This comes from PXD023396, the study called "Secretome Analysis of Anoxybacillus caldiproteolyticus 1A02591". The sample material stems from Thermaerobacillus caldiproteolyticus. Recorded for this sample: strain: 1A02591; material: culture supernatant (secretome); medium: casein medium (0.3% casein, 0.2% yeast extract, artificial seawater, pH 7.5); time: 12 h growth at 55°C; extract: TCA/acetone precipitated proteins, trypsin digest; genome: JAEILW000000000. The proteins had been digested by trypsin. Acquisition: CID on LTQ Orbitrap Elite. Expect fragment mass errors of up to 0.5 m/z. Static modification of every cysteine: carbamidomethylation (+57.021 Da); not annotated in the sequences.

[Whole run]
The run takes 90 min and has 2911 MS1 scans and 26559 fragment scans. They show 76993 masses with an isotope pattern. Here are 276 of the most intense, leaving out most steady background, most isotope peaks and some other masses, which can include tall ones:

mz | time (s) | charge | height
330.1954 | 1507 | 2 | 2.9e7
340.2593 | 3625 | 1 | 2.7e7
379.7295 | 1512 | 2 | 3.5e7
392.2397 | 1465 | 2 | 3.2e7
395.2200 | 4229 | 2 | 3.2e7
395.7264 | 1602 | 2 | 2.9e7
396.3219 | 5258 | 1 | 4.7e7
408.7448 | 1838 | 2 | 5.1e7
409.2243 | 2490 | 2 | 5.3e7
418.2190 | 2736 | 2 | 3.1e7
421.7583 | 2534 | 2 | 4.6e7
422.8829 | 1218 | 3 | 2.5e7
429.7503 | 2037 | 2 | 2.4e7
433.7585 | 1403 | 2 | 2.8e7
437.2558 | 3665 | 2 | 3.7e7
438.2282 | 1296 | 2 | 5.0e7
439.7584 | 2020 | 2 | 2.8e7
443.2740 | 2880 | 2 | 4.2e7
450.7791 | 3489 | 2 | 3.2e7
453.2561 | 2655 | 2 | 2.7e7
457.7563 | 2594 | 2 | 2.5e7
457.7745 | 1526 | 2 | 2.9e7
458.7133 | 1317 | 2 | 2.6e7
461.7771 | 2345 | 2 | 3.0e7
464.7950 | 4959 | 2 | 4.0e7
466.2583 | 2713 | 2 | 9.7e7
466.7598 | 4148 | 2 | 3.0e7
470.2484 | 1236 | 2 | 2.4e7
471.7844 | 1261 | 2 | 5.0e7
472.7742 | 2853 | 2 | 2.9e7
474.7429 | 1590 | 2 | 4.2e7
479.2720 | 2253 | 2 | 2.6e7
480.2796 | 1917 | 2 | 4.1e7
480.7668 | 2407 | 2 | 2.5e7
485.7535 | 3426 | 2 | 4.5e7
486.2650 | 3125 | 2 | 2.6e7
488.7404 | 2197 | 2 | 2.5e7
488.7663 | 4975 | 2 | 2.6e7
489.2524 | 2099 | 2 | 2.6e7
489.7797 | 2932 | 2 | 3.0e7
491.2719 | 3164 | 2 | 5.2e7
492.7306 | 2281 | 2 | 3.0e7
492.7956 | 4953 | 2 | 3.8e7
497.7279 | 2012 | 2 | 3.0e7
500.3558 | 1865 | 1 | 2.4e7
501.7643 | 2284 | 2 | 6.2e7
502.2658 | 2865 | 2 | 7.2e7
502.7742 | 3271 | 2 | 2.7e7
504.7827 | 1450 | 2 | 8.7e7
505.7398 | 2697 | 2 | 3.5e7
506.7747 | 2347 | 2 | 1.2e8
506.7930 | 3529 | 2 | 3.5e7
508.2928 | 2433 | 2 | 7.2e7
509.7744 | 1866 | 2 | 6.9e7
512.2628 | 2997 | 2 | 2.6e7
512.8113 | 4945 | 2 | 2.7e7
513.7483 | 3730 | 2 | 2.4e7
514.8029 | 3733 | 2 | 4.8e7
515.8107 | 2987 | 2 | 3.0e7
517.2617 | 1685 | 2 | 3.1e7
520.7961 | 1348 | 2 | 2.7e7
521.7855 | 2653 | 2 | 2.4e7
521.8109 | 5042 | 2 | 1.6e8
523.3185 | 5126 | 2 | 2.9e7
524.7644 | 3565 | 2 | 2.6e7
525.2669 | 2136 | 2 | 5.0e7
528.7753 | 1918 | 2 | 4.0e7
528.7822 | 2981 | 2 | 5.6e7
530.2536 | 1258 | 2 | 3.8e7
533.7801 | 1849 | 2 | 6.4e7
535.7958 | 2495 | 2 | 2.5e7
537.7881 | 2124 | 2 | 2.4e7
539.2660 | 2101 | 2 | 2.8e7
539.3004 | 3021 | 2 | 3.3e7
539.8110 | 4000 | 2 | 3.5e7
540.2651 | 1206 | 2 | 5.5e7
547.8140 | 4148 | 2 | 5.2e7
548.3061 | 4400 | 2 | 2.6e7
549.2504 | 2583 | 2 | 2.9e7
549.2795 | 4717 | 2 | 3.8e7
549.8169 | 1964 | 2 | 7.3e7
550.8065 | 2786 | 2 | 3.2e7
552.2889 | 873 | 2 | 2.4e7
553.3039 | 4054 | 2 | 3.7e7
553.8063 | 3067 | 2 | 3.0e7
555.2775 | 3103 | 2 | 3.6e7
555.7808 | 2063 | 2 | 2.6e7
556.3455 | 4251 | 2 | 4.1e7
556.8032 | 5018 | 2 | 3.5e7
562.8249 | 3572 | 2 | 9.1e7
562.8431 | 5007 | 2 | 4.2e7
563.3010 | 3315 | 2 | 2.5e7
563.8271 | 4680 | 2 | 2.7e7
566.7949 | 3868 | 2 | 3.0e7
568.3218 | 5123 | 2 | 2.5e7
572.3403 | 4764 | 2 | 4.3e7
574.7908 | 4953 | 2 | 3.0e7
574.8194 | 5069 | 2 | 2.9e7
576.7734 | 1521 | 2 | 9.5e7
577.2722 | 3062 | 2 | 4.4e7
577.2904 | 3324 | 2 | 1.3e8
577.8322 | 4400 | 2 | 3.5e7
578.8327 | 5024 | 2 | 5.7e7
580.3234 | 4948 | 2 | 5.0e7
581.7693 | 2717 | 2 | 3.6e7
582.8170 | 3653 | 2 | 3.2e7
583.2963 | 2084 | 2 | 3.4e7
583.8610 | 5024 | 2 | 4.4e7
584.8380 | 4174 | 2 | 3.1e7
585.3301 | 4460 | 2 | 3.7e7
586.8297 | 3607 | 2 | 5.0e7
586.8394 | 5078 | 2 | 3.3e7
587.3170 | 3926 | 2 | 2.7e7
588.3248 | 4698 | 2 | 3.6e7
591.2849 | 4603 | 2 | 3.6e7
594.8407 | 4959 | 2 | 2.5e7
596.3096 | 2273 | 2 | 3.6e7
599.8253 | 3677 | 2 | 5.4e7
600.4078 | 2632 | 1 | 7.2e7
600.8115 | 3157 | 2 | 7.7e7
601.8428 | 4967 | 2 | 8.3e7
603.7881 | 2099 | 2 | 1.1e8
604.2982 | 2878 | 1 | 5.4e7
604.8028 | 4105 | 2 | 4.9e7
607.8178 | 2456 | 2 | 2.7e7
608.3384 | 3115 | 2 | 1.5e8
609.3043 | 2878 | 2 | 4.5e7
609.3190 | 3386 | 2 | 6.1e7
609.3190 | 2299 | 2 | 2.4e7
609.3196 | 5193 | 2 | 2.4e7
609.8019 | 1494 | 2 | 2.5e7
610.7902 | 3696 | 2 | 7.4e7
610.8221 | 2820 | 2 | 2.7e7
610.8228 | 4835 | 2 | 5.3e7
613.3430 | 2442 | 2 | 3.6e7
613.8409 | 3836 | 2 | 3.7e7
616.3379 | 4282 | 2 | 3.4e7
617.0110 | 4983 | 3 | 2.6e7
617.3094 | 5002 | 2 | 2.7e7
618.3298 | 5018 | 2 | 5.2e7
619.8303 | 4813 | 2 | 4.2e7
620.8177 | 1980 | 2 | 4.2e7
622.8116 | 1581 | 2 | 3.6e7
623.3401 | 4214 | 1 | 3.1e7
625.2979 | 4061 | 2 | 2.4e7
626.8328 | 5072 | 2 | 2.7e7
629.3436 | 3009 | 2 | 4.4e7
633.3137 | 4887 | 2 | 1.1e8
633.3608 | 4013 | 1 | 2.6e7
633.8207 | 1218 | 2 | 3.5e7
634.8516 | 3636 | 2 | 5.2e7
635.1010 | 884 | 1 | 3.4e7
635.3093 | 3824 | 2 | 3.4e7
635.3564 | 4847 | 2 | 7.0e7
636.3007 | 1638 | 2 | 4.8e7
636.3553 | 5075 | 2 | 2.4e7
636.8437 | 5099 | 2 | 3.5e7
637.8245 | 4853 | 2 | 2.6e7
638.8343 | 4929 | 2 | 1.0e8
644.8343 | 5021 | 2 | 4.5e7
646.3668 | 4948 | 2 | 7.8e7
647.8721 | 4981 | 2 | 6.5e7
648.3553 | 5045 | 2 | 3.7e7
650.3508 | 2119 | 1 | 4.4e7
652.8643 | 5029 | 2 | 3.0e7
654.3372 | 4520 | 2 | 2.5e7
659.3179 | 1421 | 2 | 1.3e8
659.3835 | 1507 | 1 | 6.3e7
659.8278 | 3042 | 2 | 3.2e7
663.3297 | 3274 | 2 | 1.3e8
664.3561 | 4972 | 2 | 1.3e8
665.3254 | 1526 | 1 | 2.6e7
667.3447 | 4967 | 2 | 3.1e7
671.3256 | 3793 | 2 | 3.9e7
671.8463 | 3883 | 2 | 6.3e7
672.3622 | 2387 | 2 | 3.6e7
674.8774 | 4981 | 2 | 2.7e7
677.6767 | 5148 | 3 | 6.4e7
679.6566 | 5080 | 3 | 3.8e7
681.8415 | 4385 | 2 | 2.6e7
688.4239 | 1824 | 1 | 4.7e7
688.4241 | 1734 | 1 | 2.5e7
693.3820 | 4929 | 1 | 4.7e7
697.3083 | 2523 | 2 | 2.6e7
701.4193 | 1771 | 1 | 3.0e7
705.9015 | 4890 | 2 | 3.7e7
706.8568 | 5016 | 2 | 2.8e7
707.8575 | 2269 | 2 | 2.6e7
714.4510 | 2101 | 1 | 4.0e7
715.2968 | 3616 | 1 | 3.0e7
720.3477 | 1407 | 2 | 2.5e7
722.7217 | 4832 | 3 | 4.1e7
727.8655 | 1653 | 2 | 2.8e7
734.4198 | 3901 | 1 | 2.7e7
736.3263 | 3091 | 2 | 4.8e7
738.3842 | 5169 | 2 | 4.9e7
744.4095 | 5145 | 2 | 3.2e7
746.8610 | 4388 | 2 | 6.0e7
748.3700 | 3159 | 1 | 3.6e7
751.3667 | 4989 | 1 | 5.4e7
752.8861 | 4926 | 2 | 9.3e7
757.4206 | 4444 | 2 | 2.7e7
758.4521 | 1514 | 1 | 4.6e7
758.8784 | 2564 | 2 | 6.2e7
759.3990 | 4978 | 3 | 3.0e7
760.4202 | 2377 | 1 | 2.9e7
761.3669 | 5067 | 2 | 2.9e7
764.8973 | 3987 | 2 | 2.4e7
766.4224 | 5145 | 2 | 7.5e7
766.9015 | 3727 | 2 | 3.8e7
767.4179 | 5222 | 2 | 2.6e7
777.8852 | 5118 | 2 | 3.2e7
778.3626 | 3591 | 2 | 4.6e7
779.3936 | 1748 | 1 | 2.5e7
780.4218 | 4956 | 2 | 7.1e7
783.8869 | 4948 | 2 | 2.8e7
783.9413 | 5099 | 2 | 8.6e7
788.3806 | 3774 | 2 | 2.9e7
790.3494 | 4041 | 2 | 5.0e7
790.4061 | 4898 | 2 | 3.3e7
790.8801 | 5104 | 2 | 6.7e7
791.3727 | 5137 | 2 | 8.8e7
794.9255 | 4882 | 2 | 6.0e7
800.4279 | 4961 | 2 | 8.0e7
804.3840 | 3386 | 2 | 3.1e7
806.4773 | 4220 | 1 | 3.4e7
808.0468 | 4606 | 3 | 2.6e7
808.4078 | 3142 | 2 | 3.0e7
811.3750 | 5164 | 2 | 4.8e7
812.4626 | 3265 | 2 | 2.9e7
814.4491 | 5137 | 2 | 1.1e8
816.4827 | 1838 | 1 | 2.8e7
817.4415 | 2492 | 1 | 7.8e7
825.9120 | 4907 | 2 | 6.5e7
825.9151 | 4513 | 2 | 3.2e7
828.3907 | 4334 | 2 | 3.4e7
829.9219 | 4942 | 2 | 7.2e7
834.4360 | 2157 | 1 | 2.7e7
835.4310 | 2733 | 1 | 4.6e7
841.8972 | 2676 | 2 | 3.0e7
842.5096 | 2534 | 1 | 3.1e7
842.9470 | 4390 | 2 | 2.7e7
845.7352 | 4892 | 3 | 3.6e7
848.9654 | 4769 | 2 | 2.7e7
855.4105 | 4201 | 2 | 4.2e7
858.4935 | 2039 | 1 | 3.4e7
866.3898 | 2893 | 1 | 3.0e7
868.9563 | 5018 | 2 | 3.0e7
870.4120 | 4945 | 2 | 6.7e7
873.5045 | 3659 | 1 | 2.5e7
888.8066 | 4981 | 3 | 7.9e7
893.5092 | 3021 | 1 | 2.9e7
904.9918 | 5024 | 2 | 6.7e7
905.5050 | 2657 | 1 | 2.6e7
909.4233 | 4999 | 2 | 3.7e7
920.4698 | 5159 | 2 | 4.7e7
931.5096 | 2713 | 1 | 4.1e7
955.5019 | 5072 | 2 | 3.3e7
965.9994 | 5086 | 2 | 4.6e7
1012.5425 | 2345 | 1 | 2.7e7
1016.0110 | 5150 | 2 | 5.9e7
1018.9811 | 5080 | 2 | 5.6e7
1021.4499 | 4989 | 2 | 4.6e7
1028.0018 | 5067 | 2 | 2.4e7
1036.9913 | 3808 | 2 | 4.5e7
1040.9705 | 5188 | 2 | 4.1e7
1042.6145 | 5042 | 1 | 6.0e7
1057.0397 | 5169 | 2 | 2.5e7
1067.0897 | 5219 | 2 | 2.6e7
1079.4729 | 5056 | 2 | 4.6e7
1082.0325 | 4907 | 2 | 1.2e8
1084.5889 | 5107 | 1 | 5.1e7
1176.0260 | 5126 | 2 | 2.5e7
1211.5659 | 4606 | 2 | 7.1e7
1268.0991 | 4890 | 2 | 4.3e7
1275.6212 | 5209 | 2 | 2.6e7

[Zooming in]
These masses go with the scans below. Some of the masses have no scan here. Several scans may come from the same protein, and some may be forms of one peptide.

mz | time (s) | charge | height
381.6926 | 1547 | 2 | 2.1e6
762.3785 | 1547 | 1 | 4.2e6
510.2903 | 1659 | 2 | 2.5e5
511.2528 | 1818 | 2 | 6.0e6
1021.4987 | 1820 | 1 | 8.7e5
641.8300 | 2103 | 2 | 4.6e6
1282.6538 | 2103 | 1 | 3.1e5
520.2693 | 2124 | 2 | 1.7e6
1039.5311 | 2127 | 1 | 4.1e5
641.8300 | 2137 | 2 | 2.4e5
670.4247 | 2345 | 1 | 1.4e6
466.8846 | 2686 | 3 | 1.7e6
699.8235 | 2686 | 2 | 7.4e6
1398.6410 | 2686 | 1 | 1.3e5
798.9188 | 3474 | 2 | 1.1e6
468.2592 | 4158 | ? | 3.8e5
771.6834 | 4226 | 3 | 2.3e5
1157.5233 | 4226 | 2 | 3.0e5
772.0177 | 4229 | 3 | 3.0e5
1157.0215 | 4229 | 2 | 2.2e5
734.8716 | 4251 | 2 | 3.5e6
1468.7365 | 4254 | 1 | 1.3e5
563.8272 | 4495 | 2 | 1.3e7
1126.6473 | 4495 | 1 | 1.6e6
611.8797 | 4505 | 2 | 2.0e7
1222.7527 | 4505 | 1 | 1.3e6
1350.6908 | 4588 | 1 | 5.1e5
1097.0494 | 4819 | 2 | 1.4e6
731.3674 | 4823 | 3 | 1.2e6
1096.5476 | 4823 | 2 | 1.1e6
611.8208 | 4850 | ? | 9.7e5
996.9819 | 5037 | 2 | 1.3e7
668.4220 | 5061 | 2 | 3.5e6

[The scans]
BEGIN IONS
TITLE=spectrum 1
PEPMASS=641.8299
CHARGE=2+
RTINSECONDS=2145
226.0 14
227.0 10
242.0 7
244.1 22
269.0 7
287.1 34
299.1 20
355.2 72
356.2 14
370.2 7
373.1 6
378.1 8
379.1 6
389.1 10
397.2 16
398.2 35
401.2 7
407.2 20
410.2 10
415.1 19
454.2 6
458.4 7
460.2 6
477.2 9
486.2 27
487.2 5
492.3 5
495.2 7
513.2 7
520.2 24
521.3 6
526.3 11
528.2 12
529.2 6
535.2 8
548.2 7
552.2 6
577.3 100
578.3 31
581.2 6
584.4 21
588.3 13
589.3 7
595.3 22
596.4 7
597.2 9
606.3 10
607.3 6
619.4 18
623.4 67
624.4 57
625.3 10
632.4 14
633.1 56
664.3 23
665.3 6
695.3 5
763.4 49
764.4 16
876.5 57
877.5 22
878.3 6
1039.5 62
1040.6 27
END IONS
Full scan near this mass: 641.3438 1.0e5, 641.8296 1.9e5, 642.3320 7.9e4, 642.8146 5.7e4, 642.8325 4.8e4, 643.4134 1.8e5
ID: DKYIVEEASTK 99%
Fragment annotation: 535.2 y5, 664.3 y6, 763.4 y7, 876.5 y8, 1039.5 y9, 584.4 y10^2+, 244.1 b2, 407.2 b3, 619.4 b5, 877.5 b7, 226.0 b2-H2O, 389.1 b3-H2O, 492.3 a4, 520.2 b4 or y9^2+, 633.1 p-H2O^2+, 665.3 y6 M+1, 764.4 y7 M+1, 878.3 b7 M+1, 1040.6 y9 M+1

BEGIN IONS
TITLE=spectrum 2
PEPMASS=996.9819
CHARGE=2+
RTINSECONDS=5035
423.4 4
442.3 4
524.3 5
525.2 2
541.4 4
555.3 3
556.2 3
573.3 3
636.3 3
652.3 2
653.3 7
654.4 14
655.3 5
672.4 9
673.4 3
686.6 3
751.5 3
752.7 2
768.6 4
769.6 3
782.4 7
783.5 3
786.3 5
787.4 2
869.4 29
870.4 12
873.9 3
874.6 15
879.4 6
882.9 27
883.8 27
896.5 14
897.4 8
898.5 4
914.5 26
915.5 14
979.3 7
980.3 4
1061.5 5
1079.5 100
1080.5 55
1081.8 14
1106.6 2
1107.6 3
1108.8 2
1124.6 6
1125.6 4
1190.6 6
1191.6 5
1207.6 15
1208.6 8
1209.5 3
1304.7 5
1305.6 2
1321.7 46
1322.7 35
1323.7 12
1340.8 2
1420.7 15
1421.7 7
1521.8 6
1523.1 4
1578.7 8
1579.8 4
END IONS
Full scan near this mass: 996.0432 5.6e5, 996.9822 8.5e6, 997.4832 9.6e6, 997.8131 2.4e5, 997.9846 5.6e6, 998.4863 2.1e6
ID: IDWGTVNQPISEETFEK 99%
Fragment annotation: 423.4 y3, 524.3 y4, 653.3 y5, 782.4 y6, 869.4 y7, 1079.5 y9, 1207.6 y10, 1321.7 y11, 1420.7 y12, 1521.8 y13, 1578.7 y14, 882.9 y15^2+, 573.3 b5, 672.4 b6, 786.3 b7, 914.5 b8, 1124.6 b10, 1340.8 b12, 636.3 y5-NH3, 1061.5 y9-H2O, 1190.6 y10-NH3, 1304.7 y11-NH3, 555.3 b5-H2O, 654.4 b6-H2O, 896.5 b8-H2O, 1106.6 b10-H2O, 1107.6 b10-NH3, 673.4 b6 M+1, 783.5 y6 M+1, 787.4 b7 M+1, 870.4 y7 M+1, 915.5 b8 M+1, 1080.5 y9 M+1, 1108.8 b10-NH3 M+1, 1125.6 b10 M+1, 1191.6 y10-NH3 M+1, 1208.6 y10 M+1, 1305.6 y11-NH3 M+1, 1322.7 y11 M+1, 1421.7 y12 M+1, 1579.8 y14 M+1

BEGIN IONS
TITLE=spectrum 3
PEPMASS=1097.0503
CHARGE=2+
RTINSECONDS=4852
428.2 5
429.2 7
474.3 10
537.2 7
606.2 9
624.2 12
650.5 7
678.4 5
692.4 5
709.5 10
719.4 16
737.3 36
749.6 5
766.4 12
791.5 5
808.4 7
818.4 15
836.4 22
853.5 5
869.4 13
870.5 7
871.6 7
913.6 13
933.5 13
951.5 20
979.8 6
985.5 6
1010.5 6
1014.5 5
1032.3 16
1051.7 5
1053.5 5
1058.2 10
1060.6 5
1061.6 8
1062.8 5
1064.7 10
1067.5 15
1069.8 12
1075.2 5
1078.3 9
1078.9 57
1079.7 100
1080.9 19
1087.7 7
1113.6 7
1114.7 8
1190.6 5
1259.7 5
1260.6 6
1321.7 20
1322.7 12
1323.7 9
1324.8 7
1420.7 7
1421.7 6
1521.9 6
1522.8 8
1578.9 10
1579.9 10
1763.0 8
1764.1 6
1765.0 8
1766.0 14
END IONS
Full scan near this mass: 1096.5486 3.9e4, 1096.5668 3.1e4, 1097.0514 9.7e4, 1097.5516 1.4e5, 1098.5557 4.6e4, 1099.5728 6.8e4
ID: AKIDWGTVNQPISEETFEK selected as M+1 99%
Fragment annotation: 869.4 y7, 1079.7 y9, 1321.7 y11, 1420.7 y12, 1578.9 y14, 1765.0 y15, 428.2 b4, 985.5 b9, 1113.6 b10, 606.2 b11^2+, 1190.6 y10-NH3, 853.5 b8-H2O, 1522.8 b14-NH3, 1087.7 p-H2O^2+, 870.5 y7 M+1, 1322.7 y11 M+1, 1421.7 y12 M+1, 1579.9 y14 M+1

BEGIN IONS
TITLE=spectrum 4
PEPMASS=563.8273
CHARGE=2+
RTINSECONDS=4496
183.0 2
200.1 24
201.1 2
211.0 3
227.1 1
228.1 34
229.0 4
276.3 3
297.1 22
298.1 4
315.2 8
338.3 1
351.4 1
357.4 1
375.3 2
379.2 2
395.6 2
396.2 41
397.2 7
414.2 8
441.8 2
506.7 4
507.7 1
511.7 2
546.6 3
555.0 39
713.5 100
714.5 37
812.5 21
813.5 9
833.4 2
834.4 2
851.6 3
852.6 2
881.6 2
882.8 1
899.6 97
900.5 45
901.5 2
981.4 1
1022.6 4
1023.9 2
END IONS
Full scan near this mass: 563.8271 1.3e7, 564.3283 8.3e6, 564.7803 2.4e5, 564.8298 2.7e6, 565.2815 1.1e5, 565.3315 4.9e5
ID: NLSVPQLVEK 99%
Fragment annotation: 276.3 y2, 375.3 y3, 713.5 y6, 812.5 y7, 899.6 y8, 228.1 b2, 315.2 b3, 414.2 b4, 851.6 b8, 881.6 y8-H2O, 211.0 b2-NH3, 297.1 b3-H2O, 396.2 b4-H2O, 833.4 b8-H2O, 200.1 a2, 555.0 p-H2O^2+, 714.5 y6 M+1, 813.5 y7 M+1, 882.8 y8-H2O M+1, 900.5 y8 M+1

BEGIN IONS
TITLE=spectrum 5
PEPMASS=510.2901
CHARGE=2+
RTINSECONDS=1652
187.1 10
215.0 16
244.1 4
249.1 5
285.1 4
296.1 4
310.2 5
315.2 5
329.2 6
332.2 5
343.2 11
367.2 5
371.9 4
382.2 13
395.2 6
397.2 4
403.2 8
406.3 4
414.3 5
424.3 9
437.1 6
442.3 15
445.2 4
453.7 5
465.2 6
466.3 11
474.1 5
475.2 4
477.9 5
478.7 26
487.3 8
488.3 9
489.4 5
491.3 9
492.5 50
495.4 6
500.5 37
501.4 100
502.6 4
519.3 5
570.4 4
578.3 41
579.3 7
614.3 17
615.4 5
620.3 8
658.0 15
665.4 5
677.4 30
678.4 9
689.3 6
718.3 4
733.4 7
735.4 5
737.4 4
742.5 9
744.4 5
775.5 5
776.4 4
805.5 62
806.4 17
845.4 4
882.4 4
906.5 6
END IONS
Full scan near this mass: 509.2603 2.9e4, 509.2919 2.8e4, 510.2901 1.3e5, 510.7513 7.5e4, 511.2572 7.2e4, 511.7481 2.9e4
ID: LTGAVATTTGK 99%
Fragment annotation: 406.3 y4, 578.3 y6, 677.4 y7, 805.5 y9, 403.2 y9^2+, 906.5 y10, 215.0 b2, 343.2 b4, 442.3 b5, 614.3 b7, 424.3 b5-H2O, 495.4 b6-H2O, 315.2 a4, 414.3 a5, 187.1 a2 or y2-NH3, 501.4 p-H2O^2+, 579.3 y6 M+1, 615.4 b7 M+1, 678.4 y7 M+1, 806.4 y9 M+1

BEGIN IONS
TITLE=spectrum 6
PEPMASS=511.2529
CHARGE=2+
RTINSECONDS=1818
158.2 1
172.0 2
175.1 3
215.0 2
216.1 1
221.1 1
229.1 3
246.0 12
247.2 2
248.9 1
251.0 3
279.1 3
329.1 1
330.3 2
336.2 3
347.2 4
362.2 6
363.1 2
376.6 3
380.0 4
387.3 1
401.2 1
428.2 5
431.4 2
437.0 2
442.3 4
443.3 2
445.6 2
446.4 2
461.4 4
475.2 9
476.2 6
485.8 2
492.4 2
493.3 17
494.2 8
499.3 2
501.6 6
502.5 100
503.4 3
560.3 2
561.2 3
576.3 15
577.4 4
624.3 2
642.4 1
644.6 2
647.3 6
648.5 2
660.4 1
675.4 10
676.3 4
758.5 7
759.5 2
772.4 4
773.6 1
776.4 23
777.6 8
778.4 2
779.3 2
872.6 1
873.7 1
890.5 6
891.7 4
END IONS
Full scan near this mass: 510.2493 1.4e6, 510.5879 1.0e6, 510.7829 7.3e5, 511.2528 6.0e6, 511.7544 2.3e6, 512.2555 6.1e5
ID: MNTVDVTNK 99%
Fragment annotation: 362.2 y3, 461.4 y4, 576.3 y5, 675.4 y6, 776.4 y7, 890.5 y8, 246.0 b2, 347.2 b3, 561.2 b5, 758.5 y7-H2O, 229.1 b2-NH3, 428.2 b4-H2O, 502.5 p-H2O^2+, 363.1 y3 M+1, 577.4 y5 M+1, 676.3 y6 M+1, 777.6 y7 M+1, 891.7 y8 M+1

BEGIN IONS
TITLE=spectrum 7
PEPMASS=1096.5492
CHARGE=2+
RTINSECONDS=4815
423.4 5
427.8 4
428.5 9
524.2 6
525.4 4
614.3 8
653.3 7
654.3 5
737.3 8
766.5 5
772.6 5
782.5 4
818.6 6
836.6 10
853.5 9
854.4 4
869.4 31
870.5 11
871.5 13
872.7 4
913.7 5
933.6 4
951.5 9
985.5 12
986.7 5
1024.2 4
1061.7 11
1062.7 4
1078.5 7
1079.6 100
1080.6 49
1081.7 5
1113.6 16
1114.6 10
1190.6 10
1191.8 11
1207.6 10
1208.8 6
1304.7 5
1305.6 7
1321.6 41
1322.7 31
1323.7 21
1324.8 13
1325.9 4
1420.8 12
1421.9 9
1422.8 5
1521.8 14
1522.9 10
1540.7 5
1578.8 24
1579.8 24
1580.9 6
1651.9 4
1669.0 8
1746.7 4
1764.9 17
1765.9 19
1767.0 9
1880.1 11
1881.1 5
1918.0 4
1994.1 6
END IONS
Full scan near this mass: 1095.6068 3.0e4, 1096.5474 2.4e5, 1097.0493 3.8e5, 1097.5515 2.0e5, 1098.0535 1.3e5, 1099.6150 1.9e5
Compared with scan 2, the neutral mass is about 199.13 Da heavier. Shared peaks include scan 2's y6, y7, y9, y10, y11, y12, y13 and y14. Shifted by that mass: that scan's b5 to 772.6 (b7 here), b6 to 871.5 (b8 here), b7 to 985.5 (b9 here), b8 to 1113.6 (b10 here), b10 to 1323.7 (b12 here).
ID: AKIDWGTVNQPISEETFEK 99%
Fragment annotation: 423.4 y3, 524.2 y4, 782.5 y6, 869.4 y7, 1079.6 y9, 1207.6 y10, 1321.6 y11, 1420.8 y12, 1521.8 y13, 1578.8 y14, 1764.9 y15, 1880.1 y16, 428.5 b4, 614.3 b5, 772.6 b7, 871.5 b8, 985.5 b9, 1113.6 b10, 1323.7 b12, 1669.0 b15, 1190.6 y10-NH3, 1304.7 y11-NH3, 1746.7 y15-H2O, 853.5 b8-H2O, 1305.6 b12-H2O, 1651.9 b15-NH3, 870.5 y7 M+1, 872.7 b8 M+1, 986.7 b9 M+1, 1080.6 y9 M+1, 1114.6 b10 M+1, 1208.8 y10 M+1, 1322.7 y11 M+1, 1324.8 b12 M+1, 1421.9 y12 M+1, 1522.9 y13 M+1, 1579.8 y14 M+1, 1765.9 y15 M+1, 1881.1 y16 M+1

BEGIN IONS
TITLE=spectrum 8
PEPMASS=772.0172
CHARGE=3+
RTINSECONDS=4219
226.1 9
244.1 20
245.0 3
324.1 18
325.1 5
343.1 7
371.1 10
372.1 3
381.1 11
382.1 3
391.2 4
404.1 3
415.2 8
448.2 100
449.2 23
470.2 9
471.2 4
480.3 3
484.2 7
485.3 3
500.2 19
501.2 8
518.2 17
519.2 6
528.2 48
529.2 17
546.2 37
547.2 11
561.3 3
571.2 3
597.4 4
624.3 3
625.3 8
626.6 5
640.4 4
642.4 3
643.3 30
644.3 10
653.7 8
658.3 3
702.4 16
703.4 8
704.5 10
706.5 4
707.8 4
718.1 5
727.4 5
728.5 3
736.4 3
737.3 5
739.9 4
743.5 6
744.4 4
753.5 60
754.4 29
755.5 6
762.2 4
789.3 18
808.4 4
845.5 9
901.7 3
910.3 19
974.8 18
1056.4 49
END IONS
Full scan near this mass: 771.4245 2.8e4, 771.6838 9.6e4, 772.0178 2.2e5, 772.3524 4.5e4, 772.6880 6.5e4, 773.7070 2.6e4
ID: AMYEELAAEGEENSGTHALYK selected as M+1 90%
Fragment annotation: 789.3 y7, 718.1 y13^2+, 753.5 y14^2+, 845.5 y16^2+, 974.8 y18^2+, 1056.4 y19^2+, 704.5 y19^3+, 624.3 b5, 737.3 b6, 808.4 b7, 653.7 y12^2+ or b12-H2O^2+, 910.3 b17^2+ or y17^2+

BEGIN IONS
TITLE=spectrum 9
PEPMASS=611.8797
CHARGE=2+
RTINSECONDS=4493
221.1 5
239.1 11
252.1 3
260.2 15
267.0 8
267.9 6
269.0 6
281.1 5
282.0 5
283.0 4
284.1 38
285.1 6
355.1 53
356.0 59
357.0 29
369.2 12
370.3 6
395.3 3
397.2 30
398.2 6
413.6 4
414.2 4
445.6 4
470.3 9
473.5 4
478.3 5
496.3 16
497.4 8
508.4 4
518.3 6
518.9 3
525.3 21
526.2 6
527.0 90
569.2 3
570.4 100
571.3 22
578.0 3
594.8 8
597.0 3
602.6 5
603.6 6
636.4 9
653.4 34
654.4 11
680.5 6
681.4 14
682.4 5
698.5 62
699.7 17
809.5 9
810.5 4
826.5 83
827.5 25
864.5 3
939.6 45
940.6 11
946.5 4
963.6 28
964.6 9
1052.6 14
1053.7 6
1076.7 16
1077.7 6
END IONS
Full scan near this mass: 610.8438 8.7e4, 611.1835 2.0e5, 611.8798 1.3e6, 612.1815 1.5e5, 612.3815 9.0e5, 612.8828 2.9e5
ID: AVLLQQPNVLK 99%
Fragment annotation: 260.2 y2, 570.4 y5, 698.5 y6, 826.5 y7, 939.6 y8, 470.3 y8^2+, 1052.6 y9, 527.0 y9^2+, 284.1 b3, 397.2 b4, 525.3 b5, 653.4 b6, 864.5 b8, 963.6 b9, 1076.7 b10, 681.4 y6-NH3, 809.5 y7-NH3, 508.4 b5-NH3, 636.4 b6-NH3, 946.5 b9-NH3, 369.2 a4, 398.2 b4 M+1, 526.2 b5 M+1, 571.3 y5 M+1, 654.4 b6 M+1, 682.4 y6-NH3 M+1, 810.5 y7-NH3 M+1, 827.5 y7 M+1, 940.6 y8 M+1, 964.6 b9 M+1, 1053.7 y9 M+1, 1077.7 b10 M+1

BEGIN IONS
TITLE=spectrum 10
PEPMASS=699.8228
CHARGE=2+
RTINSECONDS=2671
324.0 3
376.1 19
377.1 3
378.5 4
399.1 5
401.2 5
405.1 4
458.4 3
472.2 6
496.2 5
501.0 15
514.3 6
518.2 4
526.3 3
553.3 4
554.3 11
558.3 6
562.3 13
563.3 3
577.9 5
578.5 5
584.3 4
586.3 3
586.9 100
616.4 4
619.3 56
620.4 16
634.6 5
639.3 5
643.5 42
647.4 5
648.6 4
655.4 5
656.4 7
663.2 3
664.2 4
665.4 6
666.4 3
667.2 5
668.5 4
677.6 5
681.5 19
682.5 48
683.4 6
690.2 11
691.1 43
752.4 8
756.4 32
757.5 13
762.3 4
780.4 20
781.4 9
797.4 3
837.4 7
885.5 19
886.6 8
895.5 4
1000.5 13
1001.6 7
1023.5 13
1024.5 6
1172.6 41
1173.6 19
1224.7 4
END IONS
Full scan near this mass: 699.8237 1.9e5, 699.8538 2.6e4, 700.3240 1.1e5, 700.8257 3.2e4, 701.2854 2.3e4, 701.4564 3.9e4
ID: LIGDDEHGWSNR 99%
Fragment annotation: 376.1 y3, 562.3 y4, 619.3 y5, 756.4 y6, 885.5 y7, 1000.5 y8, 501.0 y8^2+, 558.3 y9^2+, 1172.6 y10, 586.9 y10^2+, 514.3 b5, 780.4 b7, 837.4 b8, 1023.5 b9, 1224.7 b11, 762.3 b7-H2O, 752.4 a7, 643.5 y11^2+ or b6, 691.1 p-H2O^2+, 377.1 y3 M+1, 563.3 y4 M+1, 620.4 y5 M+1, 757.5 y6 M+1, 781.4 b7 M+1, 886.6 y7 M+1, 1001.6 y8 M+1, 1024.5 b9 M+1, 1173.6 y10 M+1

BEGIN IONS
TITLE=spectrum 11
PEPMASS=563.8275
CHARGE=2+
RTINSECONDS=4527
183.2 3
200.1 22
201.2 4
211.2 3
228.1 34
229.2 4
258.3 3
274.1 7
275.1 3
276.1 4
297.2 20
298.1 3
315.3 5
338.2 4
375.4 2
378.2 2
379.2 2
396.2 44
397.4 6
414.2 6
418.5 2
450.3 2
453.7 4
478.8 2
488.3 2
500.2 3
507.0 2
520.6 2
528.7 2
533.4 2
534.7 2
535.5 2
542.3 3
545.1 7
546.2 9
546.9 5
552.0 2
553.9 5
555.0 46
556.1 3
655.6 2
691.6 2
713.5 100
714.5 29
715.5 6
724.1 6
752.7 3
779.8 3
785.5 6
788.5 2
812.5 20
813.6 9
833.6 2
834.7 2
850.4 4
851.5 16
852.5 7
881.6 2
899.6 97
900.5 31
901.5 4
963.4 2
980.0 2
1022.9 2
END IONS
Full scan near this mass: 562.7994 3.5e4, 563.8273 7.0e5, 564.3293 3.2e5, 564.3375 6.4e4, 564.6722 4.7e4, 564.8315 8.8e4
The same precursor as scan 4. The peaks in common include scan 4's b2, b3, b4, b8, y2, y6, y7 and y8.
ID: NLSVPQLVEK 99%
Fragment annotation: 276.1 y2, 488.3 y4, 713.5 y6, 812.5 y7, 899.6 y8, 450.3 y8^2+, 228.1 b2, 315.3 b3, 414.2 b4, 851.5 b8, 211.2 b2-NH3, 297.2 b3-H2O, 396.2 b4-H2O, 200.1 a2, 555.0 p-H2O^2+, 397.4 b4-H2O M+1, 714.5 y6 M+1, 813.6 y7 M+1, 852.5 b8 M+1, 900.5 y8 M+1

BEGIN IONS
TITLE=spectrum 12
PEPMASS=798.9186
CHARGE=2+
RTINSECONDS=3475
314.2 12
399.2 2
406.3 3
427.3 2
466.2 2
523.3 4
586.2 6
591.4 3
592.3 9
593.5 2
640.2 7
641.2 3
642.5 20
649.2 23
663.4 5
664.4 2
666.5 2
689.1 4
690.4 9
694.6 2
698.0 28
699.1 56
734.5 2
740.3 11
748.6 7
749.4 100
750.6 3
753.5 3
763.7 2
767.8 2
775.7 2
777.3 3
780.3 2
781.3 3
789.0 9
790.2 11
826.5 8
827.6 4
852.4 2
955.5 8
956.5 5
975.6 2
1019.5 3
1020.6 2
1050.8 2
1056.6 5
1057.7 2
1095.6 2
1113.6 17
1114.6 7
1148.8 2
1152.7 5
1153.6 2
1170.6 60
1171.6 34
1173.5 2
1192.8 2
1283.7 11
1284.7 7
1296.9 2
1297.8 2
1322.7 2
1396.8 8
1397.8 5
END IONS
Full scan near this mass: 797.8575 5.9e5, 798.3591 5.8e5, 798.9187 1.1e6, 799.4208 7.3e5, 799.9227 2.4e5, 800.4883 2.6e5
ID: TVLIGGTEYAGEMKK 99%
Fragment annotation: 406.3 y3, 592.3 y5, 663.4 y6, 826.5 y7, 955.5 y8, 1056.6 y9, 1113.6 y10, 1170.6 y11, 1283.7 y12, 1396.8 y13, 699.1 y13^2+, 748.6 y14^2+, 314.2 b3, 427.3 b4, 642.5 b7, 1322.7 b13, 1095.6 y10-H2O, 523.3 b6-H2O, 753.5 b8-H2O, 790.2 p-H2O^2+, 664.4 y6 M+1, 827.6 y7 M+1, 956.5 y8 M+1, 1057.7 y9 M+1, 1114.6 y10 M+1, 1171.6 y11 M+1, 1284.7 y12 M+1, 1397.8 y13 M+1

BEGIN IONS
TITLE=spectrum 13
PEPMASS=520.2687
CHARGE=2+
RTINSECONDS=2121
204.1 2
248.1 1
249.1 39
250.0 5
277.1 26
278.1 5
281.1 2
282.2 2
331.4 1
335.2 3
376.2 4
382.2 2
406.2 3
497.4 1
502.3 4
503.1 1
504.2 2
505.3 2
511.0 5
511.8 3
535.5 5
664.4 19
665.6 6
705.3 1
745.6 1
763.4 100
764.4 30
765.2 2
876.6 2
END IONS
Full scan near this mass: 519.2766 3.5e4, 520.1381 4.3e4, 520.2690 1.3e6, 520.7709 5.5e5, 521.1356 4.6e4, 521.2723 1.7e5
Compared with scan 1, the neutral mass is about 243.12 Da lighter. The peaks in common include scan 1's y6 and y7. Shifted by that mass: scan 1's b5 to 376.2 (b3 here).
ID: YIVEEASTK 99%
Fragment annotation: 335.2 y3, 406.2 y4, 664.4 y6, 763.4 y7, 382.2 y7^2+, 277.1 b2, 376.2 b3, 505.3 b4, 705.3 b6, 249.1 a2, 665.6 y6 M+1, 764.4 y7 M+1

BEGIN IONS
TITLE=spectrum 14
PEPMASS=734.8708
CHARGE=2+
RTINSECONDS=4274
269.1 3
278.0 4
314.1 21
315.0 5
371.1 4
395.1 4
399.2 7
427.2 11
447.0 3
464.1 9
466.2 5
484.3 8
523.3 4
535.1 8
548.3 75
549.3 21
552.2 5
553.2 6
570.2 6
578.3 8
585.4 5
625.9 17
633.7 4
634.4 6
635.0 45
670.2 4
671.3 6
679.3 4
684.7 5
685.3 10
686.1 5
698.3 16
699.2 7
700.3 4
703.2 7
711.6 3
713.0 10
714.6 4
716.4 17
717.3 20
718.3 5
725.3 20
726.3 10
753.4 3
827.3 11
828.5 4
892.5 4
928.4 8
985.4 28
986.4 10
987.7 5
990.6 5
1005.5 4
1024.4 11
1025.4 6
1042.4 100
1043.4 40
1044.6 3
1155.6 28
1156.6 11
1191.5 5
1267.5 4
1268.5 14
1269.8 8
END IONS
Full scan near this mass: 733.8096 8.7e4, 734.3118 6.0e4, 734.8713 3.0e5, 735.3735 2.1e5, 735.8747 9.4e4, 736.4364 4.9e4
Compared with scan 12, the neutral mass is about 128.10 Da lighter. Shared peaks include scan 12's b3 and b4. Shifted by that mass: that scan's y3 to 278.0 (y2 here), y5 to 464.1 (y4 here), y6 to 535.1 (y5 here), y7 to 698.3 (y6 here), y8 to 827.3 (y7 here).
ID: TVLIGGTEYAGEMK 99%
Fragment annotation: 278.0 y2, 464.1 y4, 535.1 y5, 698.3 y6, 827.3 y7, 928.4 y8, 985.4 y9, 1042.4 y10, 1155.6 y11, 578.3 y11^2+, 1268.5 y12, 635.0 y12^2+, 314.1 b3, 427.2 b4, 484.3 b5, 1005.5 b10, 1191.5 b12, 1024.4 y10-H2O, 625.9 y12-H2O^2+, 466.2 b5-H2O, 523.3 b6-H2O, 753.4 b8-H2O, 399.2 a4, 699.2 y6 M+1, 828.5 y7 M+1, 986.4 y9 M+1, 1043.4 y10 M+1, 1156.6 y11 M+1

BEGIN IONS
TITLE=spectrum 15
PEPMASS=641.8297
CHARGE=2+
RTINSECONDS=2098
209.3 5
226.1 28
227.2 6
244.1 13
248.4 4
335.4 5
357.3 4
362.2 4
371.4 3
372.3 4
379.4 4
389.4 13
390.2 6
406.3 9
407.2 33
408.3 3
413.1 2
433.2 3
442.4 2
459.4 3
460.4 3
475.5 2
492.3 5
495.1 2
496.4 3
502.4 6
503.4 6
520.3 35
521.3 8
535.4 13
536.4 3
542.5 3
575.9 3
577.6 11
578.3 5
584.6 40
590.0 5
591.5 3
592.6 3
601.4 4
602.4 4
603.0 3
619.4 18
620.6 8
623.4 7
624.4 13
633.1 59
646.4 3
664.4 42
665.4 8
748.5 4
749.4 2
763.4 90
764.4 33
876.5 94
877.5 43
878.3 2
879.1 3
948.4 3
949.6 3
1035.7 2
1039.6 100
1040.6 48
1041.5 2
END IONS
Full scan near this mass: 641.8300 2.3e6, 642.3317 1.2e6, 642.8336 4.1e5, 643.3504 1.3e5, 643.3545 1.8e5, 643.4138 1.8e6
Same precursor as scan 1. The peaks in common include that scan's b3, b5, y5, y6, y7, y8, y9 and y10^2+.
ID: DKYIVEEASTK 99%
Fragment annotation: 335.4 y3, 406.3 y4, 535.4 y5, 664.4 y6, 763.4 y7, 876.5 y8, 1039.6 y9, 584.6 y10^2+, 244.1 b2, 407.2 b3, 520.3 b4, 619.4 b5, 748.5 b6, 646.4 y6-H2O, 226.1 b2-H2O, 502.4 b4-H2O, 601.4 b5-H2O, 492.3 a4, 389.4 b3-H2O or y4-NH3, 633.1 p-H2O^2+, 408.3 b3 M+1, 521.3 b4 M+1, 536.4 y5 M+1, 620.6 b5 M+1, 665.4 y6 M+1, 749.4 b6 M+1, 764.4 y7 M+1, 1040.6 y9 M+1

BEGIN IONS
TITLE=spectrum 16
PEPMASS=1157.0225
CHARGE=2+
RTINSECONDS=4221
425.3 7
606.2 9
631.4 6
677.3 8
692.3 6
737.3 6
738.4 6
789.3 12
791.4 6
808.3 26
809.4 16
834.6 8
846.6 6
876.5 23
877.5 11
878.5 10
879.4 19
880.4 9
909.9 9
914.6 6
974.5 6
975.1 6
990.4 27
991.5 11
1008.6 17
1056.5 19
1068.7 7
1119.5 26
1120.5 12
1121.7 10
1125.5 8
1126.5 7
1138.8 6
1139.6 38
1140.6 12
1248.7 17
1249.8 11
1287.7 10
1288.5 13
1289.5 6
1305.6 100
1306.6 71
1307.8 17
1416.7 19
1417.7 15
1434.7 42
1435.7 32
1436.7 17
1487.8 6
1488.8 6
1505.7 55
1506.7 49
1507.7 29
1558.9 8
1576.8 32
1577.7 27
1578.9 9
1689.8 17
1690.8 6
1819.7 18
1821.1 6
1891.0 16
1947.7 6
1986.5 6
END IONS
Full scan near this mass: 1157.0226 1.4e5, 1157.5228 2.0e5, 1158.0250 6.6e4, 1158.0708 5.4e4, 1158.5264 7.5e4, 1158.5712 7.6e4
ID: AMYEELAAEGEENSGTHALYK 99%
Fragment annotation: 631.4 y5, 789.3 y7, 876.5 y8, 1119.5 y10, 1248.7 y11, 1305.6 y12, 1434.7 y13, 1505.7 y14, 1576.8 y15, 1689.8 y16, 909.9 y17^2+, 1947.7 y18, 974.5 y18^2+, 737.3 b6, 808.3 b7, 879.4 b8, 1008.6 b9, 1819.7 b17, 1891.0 b18, 1287.7 y12-H2O, 1288.5 y12-NH3, 1416.7 y13-H2O, 1487.8 y14-H2O, 1488.8 y14-NH3, 606.2 b5-H2O, 990.4 y9 or b9-H2O, 809.4 b7 M+1, 877.5 y8 M+1, 880.4 b8 M+1, 1120.5 y10 M+1, 1249.8 y11 M+1, 1289.5 y12-NH3 M+1, 1306.6 y12 M+1, 1417.7 y13-H2O M+1, 1435.7 y13 M+1, 1506.7 y14 M+1, 1577.7 y15 M+1, 1690.8 y16 M+1

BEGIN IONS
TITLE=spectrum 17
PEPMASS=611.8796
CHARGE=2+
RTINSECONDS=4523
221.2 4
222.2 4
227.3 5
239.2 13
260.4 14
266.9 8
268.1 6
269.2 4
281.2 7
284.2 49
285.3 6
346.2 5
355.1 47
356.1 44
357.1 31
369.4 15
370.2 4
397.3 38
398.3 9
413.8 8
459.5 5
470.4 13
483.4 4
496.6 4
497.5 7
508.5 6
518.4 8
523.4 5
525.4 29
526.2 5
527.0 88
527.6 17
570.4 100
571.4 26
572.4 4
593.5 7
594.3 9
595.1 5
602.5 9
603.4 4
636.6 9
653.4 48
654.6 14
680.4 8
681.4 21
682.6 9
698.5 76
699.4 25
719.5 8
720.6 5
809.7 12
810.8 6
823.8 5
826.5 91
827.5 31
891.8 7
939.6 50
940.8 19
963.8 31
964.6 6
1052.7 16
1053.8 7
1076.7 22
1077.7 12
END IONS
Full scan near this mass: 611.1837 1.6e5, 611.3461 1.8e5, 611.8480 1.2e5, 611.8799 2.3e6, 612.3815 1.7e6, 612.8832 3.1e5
Same precursor as scan 9. The peaks in common include scan 9's y2, y5, y6, y7, y8, y8^2+, y9 and y9^2+.
ID: AVLLQQPNVLK 99%
Fragment annotation: 260.4 y2, 570.4 y5, 698.5 y6, 826.5 y7, 413.8 y7^2+, 939.6 y8, 470.4 y8^2+, 1052.7 y9, 527.0 y9^2+, 284.2 b3, 397.3 b4, 525.4 b5, 653.4 b6, 1076.7 b10, 680.4 y6-H2O, 681.4 y6-NH3, 369.4 a4, 398.3 b4 M+1, 526.2 b5 M+1, 571.4 y5 M+1, 654.6 b6 M+1, 682.6 y6-NH3 M+1, 699.4 y6 M+1, 827.5 y7 M+1, 940.8 y8 M+1, 1053.8 y9 M+1, 1077.7 b10 M+1

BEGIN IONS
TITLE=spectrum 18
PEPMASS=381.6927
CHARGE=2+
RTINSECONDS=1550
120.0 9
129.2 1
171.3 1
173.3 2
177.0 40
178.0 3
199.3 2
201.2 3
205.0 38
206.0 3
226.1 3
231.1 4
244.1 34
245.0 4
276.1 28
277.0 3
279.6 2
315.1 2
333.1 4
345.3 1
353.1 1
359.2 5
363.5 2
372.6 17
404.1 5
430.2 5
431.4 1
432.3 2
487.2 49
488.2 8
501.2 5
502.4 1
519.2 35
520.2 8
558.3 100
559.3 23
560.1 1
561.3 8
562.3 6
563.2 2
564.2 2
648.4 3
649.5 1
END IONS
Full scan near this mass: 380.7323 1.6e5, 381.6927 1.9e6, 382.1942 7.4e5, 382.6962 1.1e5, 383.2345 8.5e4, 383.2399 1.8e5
ID: GFAGADPK 99%
Fragment annotation: 244.1 y2, 359.2 y3, 430.2 y4, 487.2 y5, 558.3 y6, 279.6 y6^2+, 205.0 b2, 276.1 b3, 333.1 b4, 404.1 b5, 519.2 b6, 226.1 y2-H2O, 501.2 b6-H2O, 177.0 a2, 372.6 p-H2O^2+, 120.0 imm. F, 431.4 y4 M+1, 488.2 y5 M+1, 502.4 b6-H2O M+1, 520.2 b6 M+1, 559.3 y6 M+1

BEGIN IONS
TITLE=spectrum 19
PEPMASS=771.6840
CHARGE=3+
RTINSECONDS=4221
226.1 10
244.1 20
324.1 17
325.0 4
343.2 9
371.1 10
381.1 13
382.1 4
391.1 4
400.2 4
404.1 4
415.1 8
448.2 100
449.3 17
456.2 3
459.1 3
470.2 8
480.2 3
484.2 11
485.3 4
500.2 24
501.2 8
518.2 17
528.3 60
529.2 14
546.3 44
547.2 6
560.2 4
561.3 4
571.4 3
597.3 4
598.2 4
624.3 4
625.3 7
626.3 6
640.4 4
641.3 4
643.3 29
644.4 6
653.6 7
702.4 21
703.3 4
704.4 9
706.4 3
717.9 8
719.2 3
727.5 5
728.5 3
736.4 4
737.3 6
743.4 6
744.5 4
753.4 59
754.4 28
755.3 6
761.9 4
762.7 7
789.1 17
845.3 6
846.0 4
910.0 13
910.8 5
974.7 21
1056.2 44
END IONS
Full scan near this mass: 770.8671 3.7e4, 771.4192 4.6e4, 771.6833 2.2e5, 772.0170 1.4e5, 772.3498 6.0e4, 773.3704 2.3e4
The same neutral mass as scan 16, at another charge and at about the same time. The peaks in common include scan 16's b6, y17^2+ and y18^2+.
ID: AMYEELAAEGEENSGTHALYK 99%
Fragment annotation: 560.2 y10^2+, 717.9 y13^2+, 753.4 y14^2+, 789.1 y15^2+, 845.3 y16^2+, 910.0 y17^2+, 974.7 y18^2+, 1056.2 y19^2+, 704.4 y19^3+, 624.3 b5, 737.3 b6

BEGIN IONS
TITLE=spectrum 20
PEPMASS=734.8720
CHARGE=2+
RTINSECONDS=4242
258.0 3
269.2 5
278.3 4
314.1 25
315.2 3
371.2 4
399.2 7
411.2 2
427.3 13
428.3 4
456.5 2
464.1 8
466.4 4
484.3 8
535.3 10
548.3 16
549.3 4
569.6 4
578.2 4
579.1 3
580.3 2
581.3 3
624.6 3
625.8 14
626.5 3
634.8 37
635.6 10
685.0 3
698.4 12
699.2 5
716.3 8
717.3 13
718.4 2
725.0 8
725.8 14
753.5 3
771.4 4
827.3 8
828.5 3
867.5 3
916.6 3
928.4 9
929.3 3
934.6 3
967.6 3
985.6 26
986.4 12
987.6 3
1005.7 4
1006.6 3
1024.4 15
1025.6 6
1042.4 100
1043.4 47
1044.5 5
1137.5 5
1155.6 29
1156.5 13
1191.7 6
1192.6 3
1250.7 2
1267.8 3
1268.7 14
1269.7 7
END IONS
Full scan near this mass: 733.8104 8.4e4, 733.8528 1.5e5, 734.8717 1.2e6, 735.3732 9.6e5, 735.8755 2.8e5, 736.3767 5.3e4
Same precursor as scan 14. The peaks in common include scan 14's y6, y7, y8, y9, y10, y11, y12 and y12^2+.
ID: TVLIGGTEYAGEMK 99%
Fragment annotation: 278.3 y2, 464.1 y4, 535.3 y5, 698.4 y6, 827.3 y7, 928.4 y8, 985.6 y9, 1042.4 y10, 1155.6 y11, 1268.7 y12, 634.8 y12^2+, 314.1 b3, 427.3 b4, 484.3 b5, 771.4 b8, 934.6 b9, 1005.7 b10, 1191.7 b12, 1024.4 y10-H2O, 1137.5 y11-H2O, 625.8 y12-H2O^2+, 466.4 b5-H2O, 753.5 b8-H2O, 916.6 b9-H2O, 399.2 a4, 725.8 p-H2O^2+, 428.3 b4 M+1, 699.2 y6 M+1, 828.5 y7 M+1, 929.3 y8 M+1, 986.4 y9 M+1, 1006.6 b10 M+1, 1043.4 y10 M+1, 1156.5 y11 M+1, 1192.6 b12 M+1, 1269.7 y12 M+1

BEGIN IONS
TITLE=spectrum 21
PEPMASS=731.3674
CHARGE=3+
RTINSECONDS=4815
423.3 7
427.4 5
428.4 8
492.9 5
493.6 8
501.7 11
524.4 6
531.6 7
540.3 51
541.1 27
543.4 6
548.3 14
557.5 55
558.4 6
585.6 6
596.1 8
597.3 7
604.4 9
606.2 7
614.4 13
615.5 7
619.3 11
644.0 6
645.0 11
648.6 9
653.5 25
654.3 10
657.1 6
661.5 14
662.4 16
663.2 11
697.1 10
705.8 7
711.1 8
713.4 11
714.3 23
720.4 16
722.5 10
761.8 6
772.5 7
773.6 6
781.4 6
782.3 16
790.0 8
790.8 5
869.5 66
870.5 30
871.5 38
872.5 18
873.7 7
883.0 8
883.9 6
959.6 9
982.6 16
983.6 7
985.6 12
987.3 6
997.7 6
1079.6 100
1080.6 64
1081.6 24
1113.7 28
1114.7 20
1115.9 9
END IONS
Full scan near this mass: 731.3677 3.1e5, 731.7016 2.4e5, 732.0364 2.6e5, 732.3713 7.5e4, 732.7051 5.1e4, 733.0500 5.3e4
The same neutral mass as scan 7, in a different charge state and at about the same time. Recurring here: scan 7's b8, b9, b10, y3, y4, y6, y7 and y9.
ID: AKIDWGTVNQPISEETFEK 99%
Fragment annotation: 423.3 y3, 524.4 y4, 782.3 y6, 869.5 y7, 982.6 y8, 1079.6 y9, 540.3 y9^2+, 604.4 y10^2+, 661.5 y11^2+, 711.1 y12^2+, 790.0 y14^2+, 883.0 y15^2+, 428.4 b4, 614.4 b5, 772.5 b7, 871.5 b8, 985.6 b9, 493.6 b9^2+, 1113.7 b10, 557.5 b10^2+, 662.4 b12^2+, 548.3 b10-H2O^2+, 697.1 b13-H2O^2+, 615.5 b5 M+1, 870.5 y7 M+1, 872.5 b8 M+1, 983.6 y8 M+1, 1080.6 y9 M+1, 1114.7 b10 M+1

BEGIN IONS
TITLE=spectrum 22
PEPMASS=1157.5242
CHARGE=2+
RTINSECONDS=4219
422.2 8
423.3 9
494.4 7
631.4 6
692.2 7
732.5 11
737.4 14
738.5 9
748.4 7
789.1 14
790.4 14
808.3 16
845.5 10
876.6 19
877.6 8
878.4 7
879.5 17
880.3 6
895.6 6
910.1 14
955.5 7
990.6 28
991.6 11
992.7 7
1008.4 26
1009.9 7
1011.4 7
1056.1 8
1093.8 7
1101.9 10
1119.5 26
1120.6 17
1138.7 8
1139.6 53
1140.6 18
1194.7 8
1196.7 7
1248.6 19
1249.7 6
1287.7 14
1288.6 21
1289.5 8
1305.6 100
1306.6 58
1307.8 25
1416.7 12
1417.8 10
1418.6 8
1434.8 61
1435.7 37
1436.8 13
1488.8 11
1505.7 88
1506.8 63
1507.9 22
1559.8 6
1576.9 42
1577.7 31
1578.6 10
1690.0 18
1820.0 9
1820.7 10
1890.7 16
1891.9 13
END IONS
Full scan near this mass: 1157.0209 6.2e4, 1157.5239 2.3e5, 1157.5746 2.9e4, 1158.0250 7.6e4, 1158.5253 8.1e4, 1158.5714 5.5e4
ID: AMYEELAAEGEENSGTHALYK selected as M+1 99%
Fragment annotation: 423.3 y3, 494.4 y4, 631.4 y5, 732.5 y6, 876.6 y8, 990.6 y9, 1119.5 y10, 1248.6 y11, 1305.6 y12, 1434.8 y13, 1505.7 y14, 1576.9 y15, 789.1 y15^2+, 1690.0 y16, 845.5 y16^2+, 910.1 y17^2+, 1056.1 y19^2+, 737.4 b6, 808.3 b7, 879.5 b8, 1008.4 b9, 1194.7 b11, 1820.0 b17, 1890.7 b18, 1287.7 y12-H2O, 1288.6 y12-NH3, 1416.7 y13-H2O, 1488.8 y14-NH3, 1559.8 y15-NH3, 877.6 y8 M+1, 880.3 b8 M+1, 991.6 y9 M+1, 1120.6 y10 M+1, 1249.7 y11 M+1, 1289.5 y12-NH3 M+1, 1306.6 y12 M+1, 1417.8 y13-H2O M+1, 1435.7 y13 M+1, 1506.8 y14 M+1

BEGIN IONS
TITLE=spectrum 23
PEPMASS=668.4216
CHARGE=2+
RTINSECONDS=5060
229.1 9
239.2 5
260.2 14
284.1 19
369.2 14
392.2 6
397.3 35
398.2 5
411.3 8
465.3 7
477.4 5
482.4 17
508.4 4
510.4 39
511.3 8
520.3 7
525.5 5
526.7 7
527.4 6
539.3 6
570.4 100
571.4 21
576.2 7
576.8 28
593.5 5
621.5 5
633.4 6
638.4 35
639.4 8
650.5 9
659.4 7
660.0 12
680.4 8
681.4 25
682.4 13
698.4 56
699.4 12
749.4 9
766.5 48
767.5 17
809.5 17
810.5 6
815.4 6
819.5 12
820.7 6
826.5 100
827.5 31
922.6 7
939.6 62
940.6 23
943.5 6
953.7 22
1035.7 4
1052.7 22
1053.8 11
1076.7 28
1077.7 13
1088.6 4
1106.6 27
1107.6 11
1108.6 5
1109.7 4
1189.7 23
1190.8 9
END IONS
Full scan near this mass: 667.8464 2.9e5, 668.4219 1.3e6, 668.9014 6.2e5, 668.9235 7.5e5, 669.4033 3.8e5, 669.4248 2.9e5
Against scan 9, this peptide measures about 113.08 Da heavier. Shared peaks include that scan's y2, y5, y6, y7, y8, y9 and y9^2+. Shifted by that mass: scan 9's b3 to 397.3 (b4 here), b4 to 510.4 (b5 here), b5 to 638.4 (b6 here), b6 to 766.5 (b7 here), b9 to 1076.7 (b10 here).
ID: LAVLLQQPNVLK 99%
Fragment annotation: 260.2 y2, 570.4 y5, 698.4 y6, 826.5 y7, 939.6 y8, 1052.7 y9, 526.7 y9^2+, 284.1 b3, 397.3 b4, 510.4 b5, 638.4 b6, 766.5 b7, 1076.7 b10, 1189.7 b11, 680.4 y6-H2O, 681.4 y6-NH3, 809.5 y7-NH3, 922.6 y8-NH3, 1035.7 y9-NH3, 621.5 b6-NH3, 749.4 b7-NH3, 369.2 a4, 482.4 a5, 659.4 p-H2O^2+, 398.2 b4 M+1, 511.3 b5 M+1, 571.4 y5 M+1, 639.4 b6 M+1, 682.4 y6-NH3 M+1, 699.4 y6 M+1, 767.5 b7 M+1, 810.5 y7-NH3 M+1, 827.5 y7 M+1, 940.6 y8 M+1, 1053.8 y9 M+1, 1077.7 b10 M+1, 1190.8 b11 M+1

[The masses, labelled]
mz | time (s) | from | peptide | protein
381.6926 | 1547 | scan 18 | GFAGADPK | pckA
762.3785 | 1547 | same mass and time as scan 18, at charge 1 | GFAGADPK | pckA
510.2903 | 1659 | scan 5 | LTGAVATTTGK | pckA
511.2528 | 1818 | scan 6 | MNTVDVTNK | pckA
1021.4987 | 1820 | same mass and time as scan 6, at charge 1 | MNTVDVTNK | pckA
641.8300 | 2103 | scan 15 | DKYIVEEASTK | pckA
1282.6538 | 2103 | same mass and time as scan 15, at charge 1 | DKYIVEEASTK | pckA
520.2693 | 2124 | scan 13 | YIVEEASTK | pckA
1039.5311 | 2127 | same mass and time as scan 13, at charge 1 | YIVEEASTK | pckA
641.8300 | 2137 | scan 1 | DKYIVEEASTK | pckA
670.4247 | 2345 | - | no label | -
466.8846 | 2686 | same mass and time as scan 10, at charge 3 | LIGDDEHGWSNR | pckA
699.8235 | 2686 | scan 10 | LIGDDEHGWSNR | pckA
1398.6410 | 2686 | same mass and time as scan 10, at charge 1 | LIGDDEHGWSNR | pckA
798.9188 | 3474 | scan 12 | TVLIGGTEYAGEMKK | pckA
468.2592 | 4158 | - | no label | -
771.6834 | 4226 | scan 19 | AMYEELAAEGEENSGTHALYK | 3-hydroxyisobutyrate dehydrogenase (A0A7V9Z512)
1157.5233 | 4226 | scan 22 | AMYEELAAEGEENSGTHALYK selected as M+1 | 3-hydroxyisobutyrate dehydrogenase (A0A7V9Z512)
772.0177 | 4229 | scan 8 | AMYEELAAEGEENSGTHALYK selected as M+1 | 3-hydroxyisobutyrate dehydrogenase (A0A7V9Z512)
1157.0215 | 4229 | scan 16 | AMYEELAAEGEENSGTHALYK | 3-hydroxyisobutyrate dehydrogenase (A0A7V9Z512)
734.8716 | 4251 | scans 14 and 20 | TVLIGGTEYAGEMK | pckA
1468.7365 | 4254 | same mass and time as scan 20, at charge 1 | TVLIGGTEYAGEMK | pckA
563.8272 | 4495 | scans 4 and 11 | NLSVPQLVEK | pckA
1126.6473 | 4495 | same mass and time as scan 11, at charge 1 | NLSVPQLVEK | pckA
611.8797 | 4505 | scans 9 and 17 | AVLLQQPNVLK | pckA
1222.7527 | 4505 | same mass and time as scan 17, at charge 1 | AVLLQQPNVLK | pckA
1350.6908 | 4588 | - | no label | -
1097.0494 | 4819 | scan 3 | AKIDWGTVNQPISEETFEK selected as M+1 | pckA
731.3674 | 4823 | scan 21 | AKIDWGTVNQPISEETFEK | pckA
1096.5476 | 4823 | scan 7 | AKIDWGTVNQPISEETFEK | pckA
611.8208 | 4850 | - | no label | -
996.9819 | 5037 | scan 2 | IDWGTVNQPISEETFEK | pckA
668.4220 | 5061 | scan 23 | LAVLLQQPNVLK | pckA

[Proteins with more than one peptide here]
- Scans 1, 2, 3, 4, 5, 6, 7, 9, 10, 11, 12, 13, 14, 15, 17, 18, 20, 21 and 23: 13 peptides of Phosphoenolpyruvate carboxykinase (ATP) (pckA, A0A7V9Z4I8, Thermaerobacillus caldiproteolyticus). These scans cover residues 1-31, 42-52, 60-89, 109-116, 184-198 and 250-261 of its 528 residues.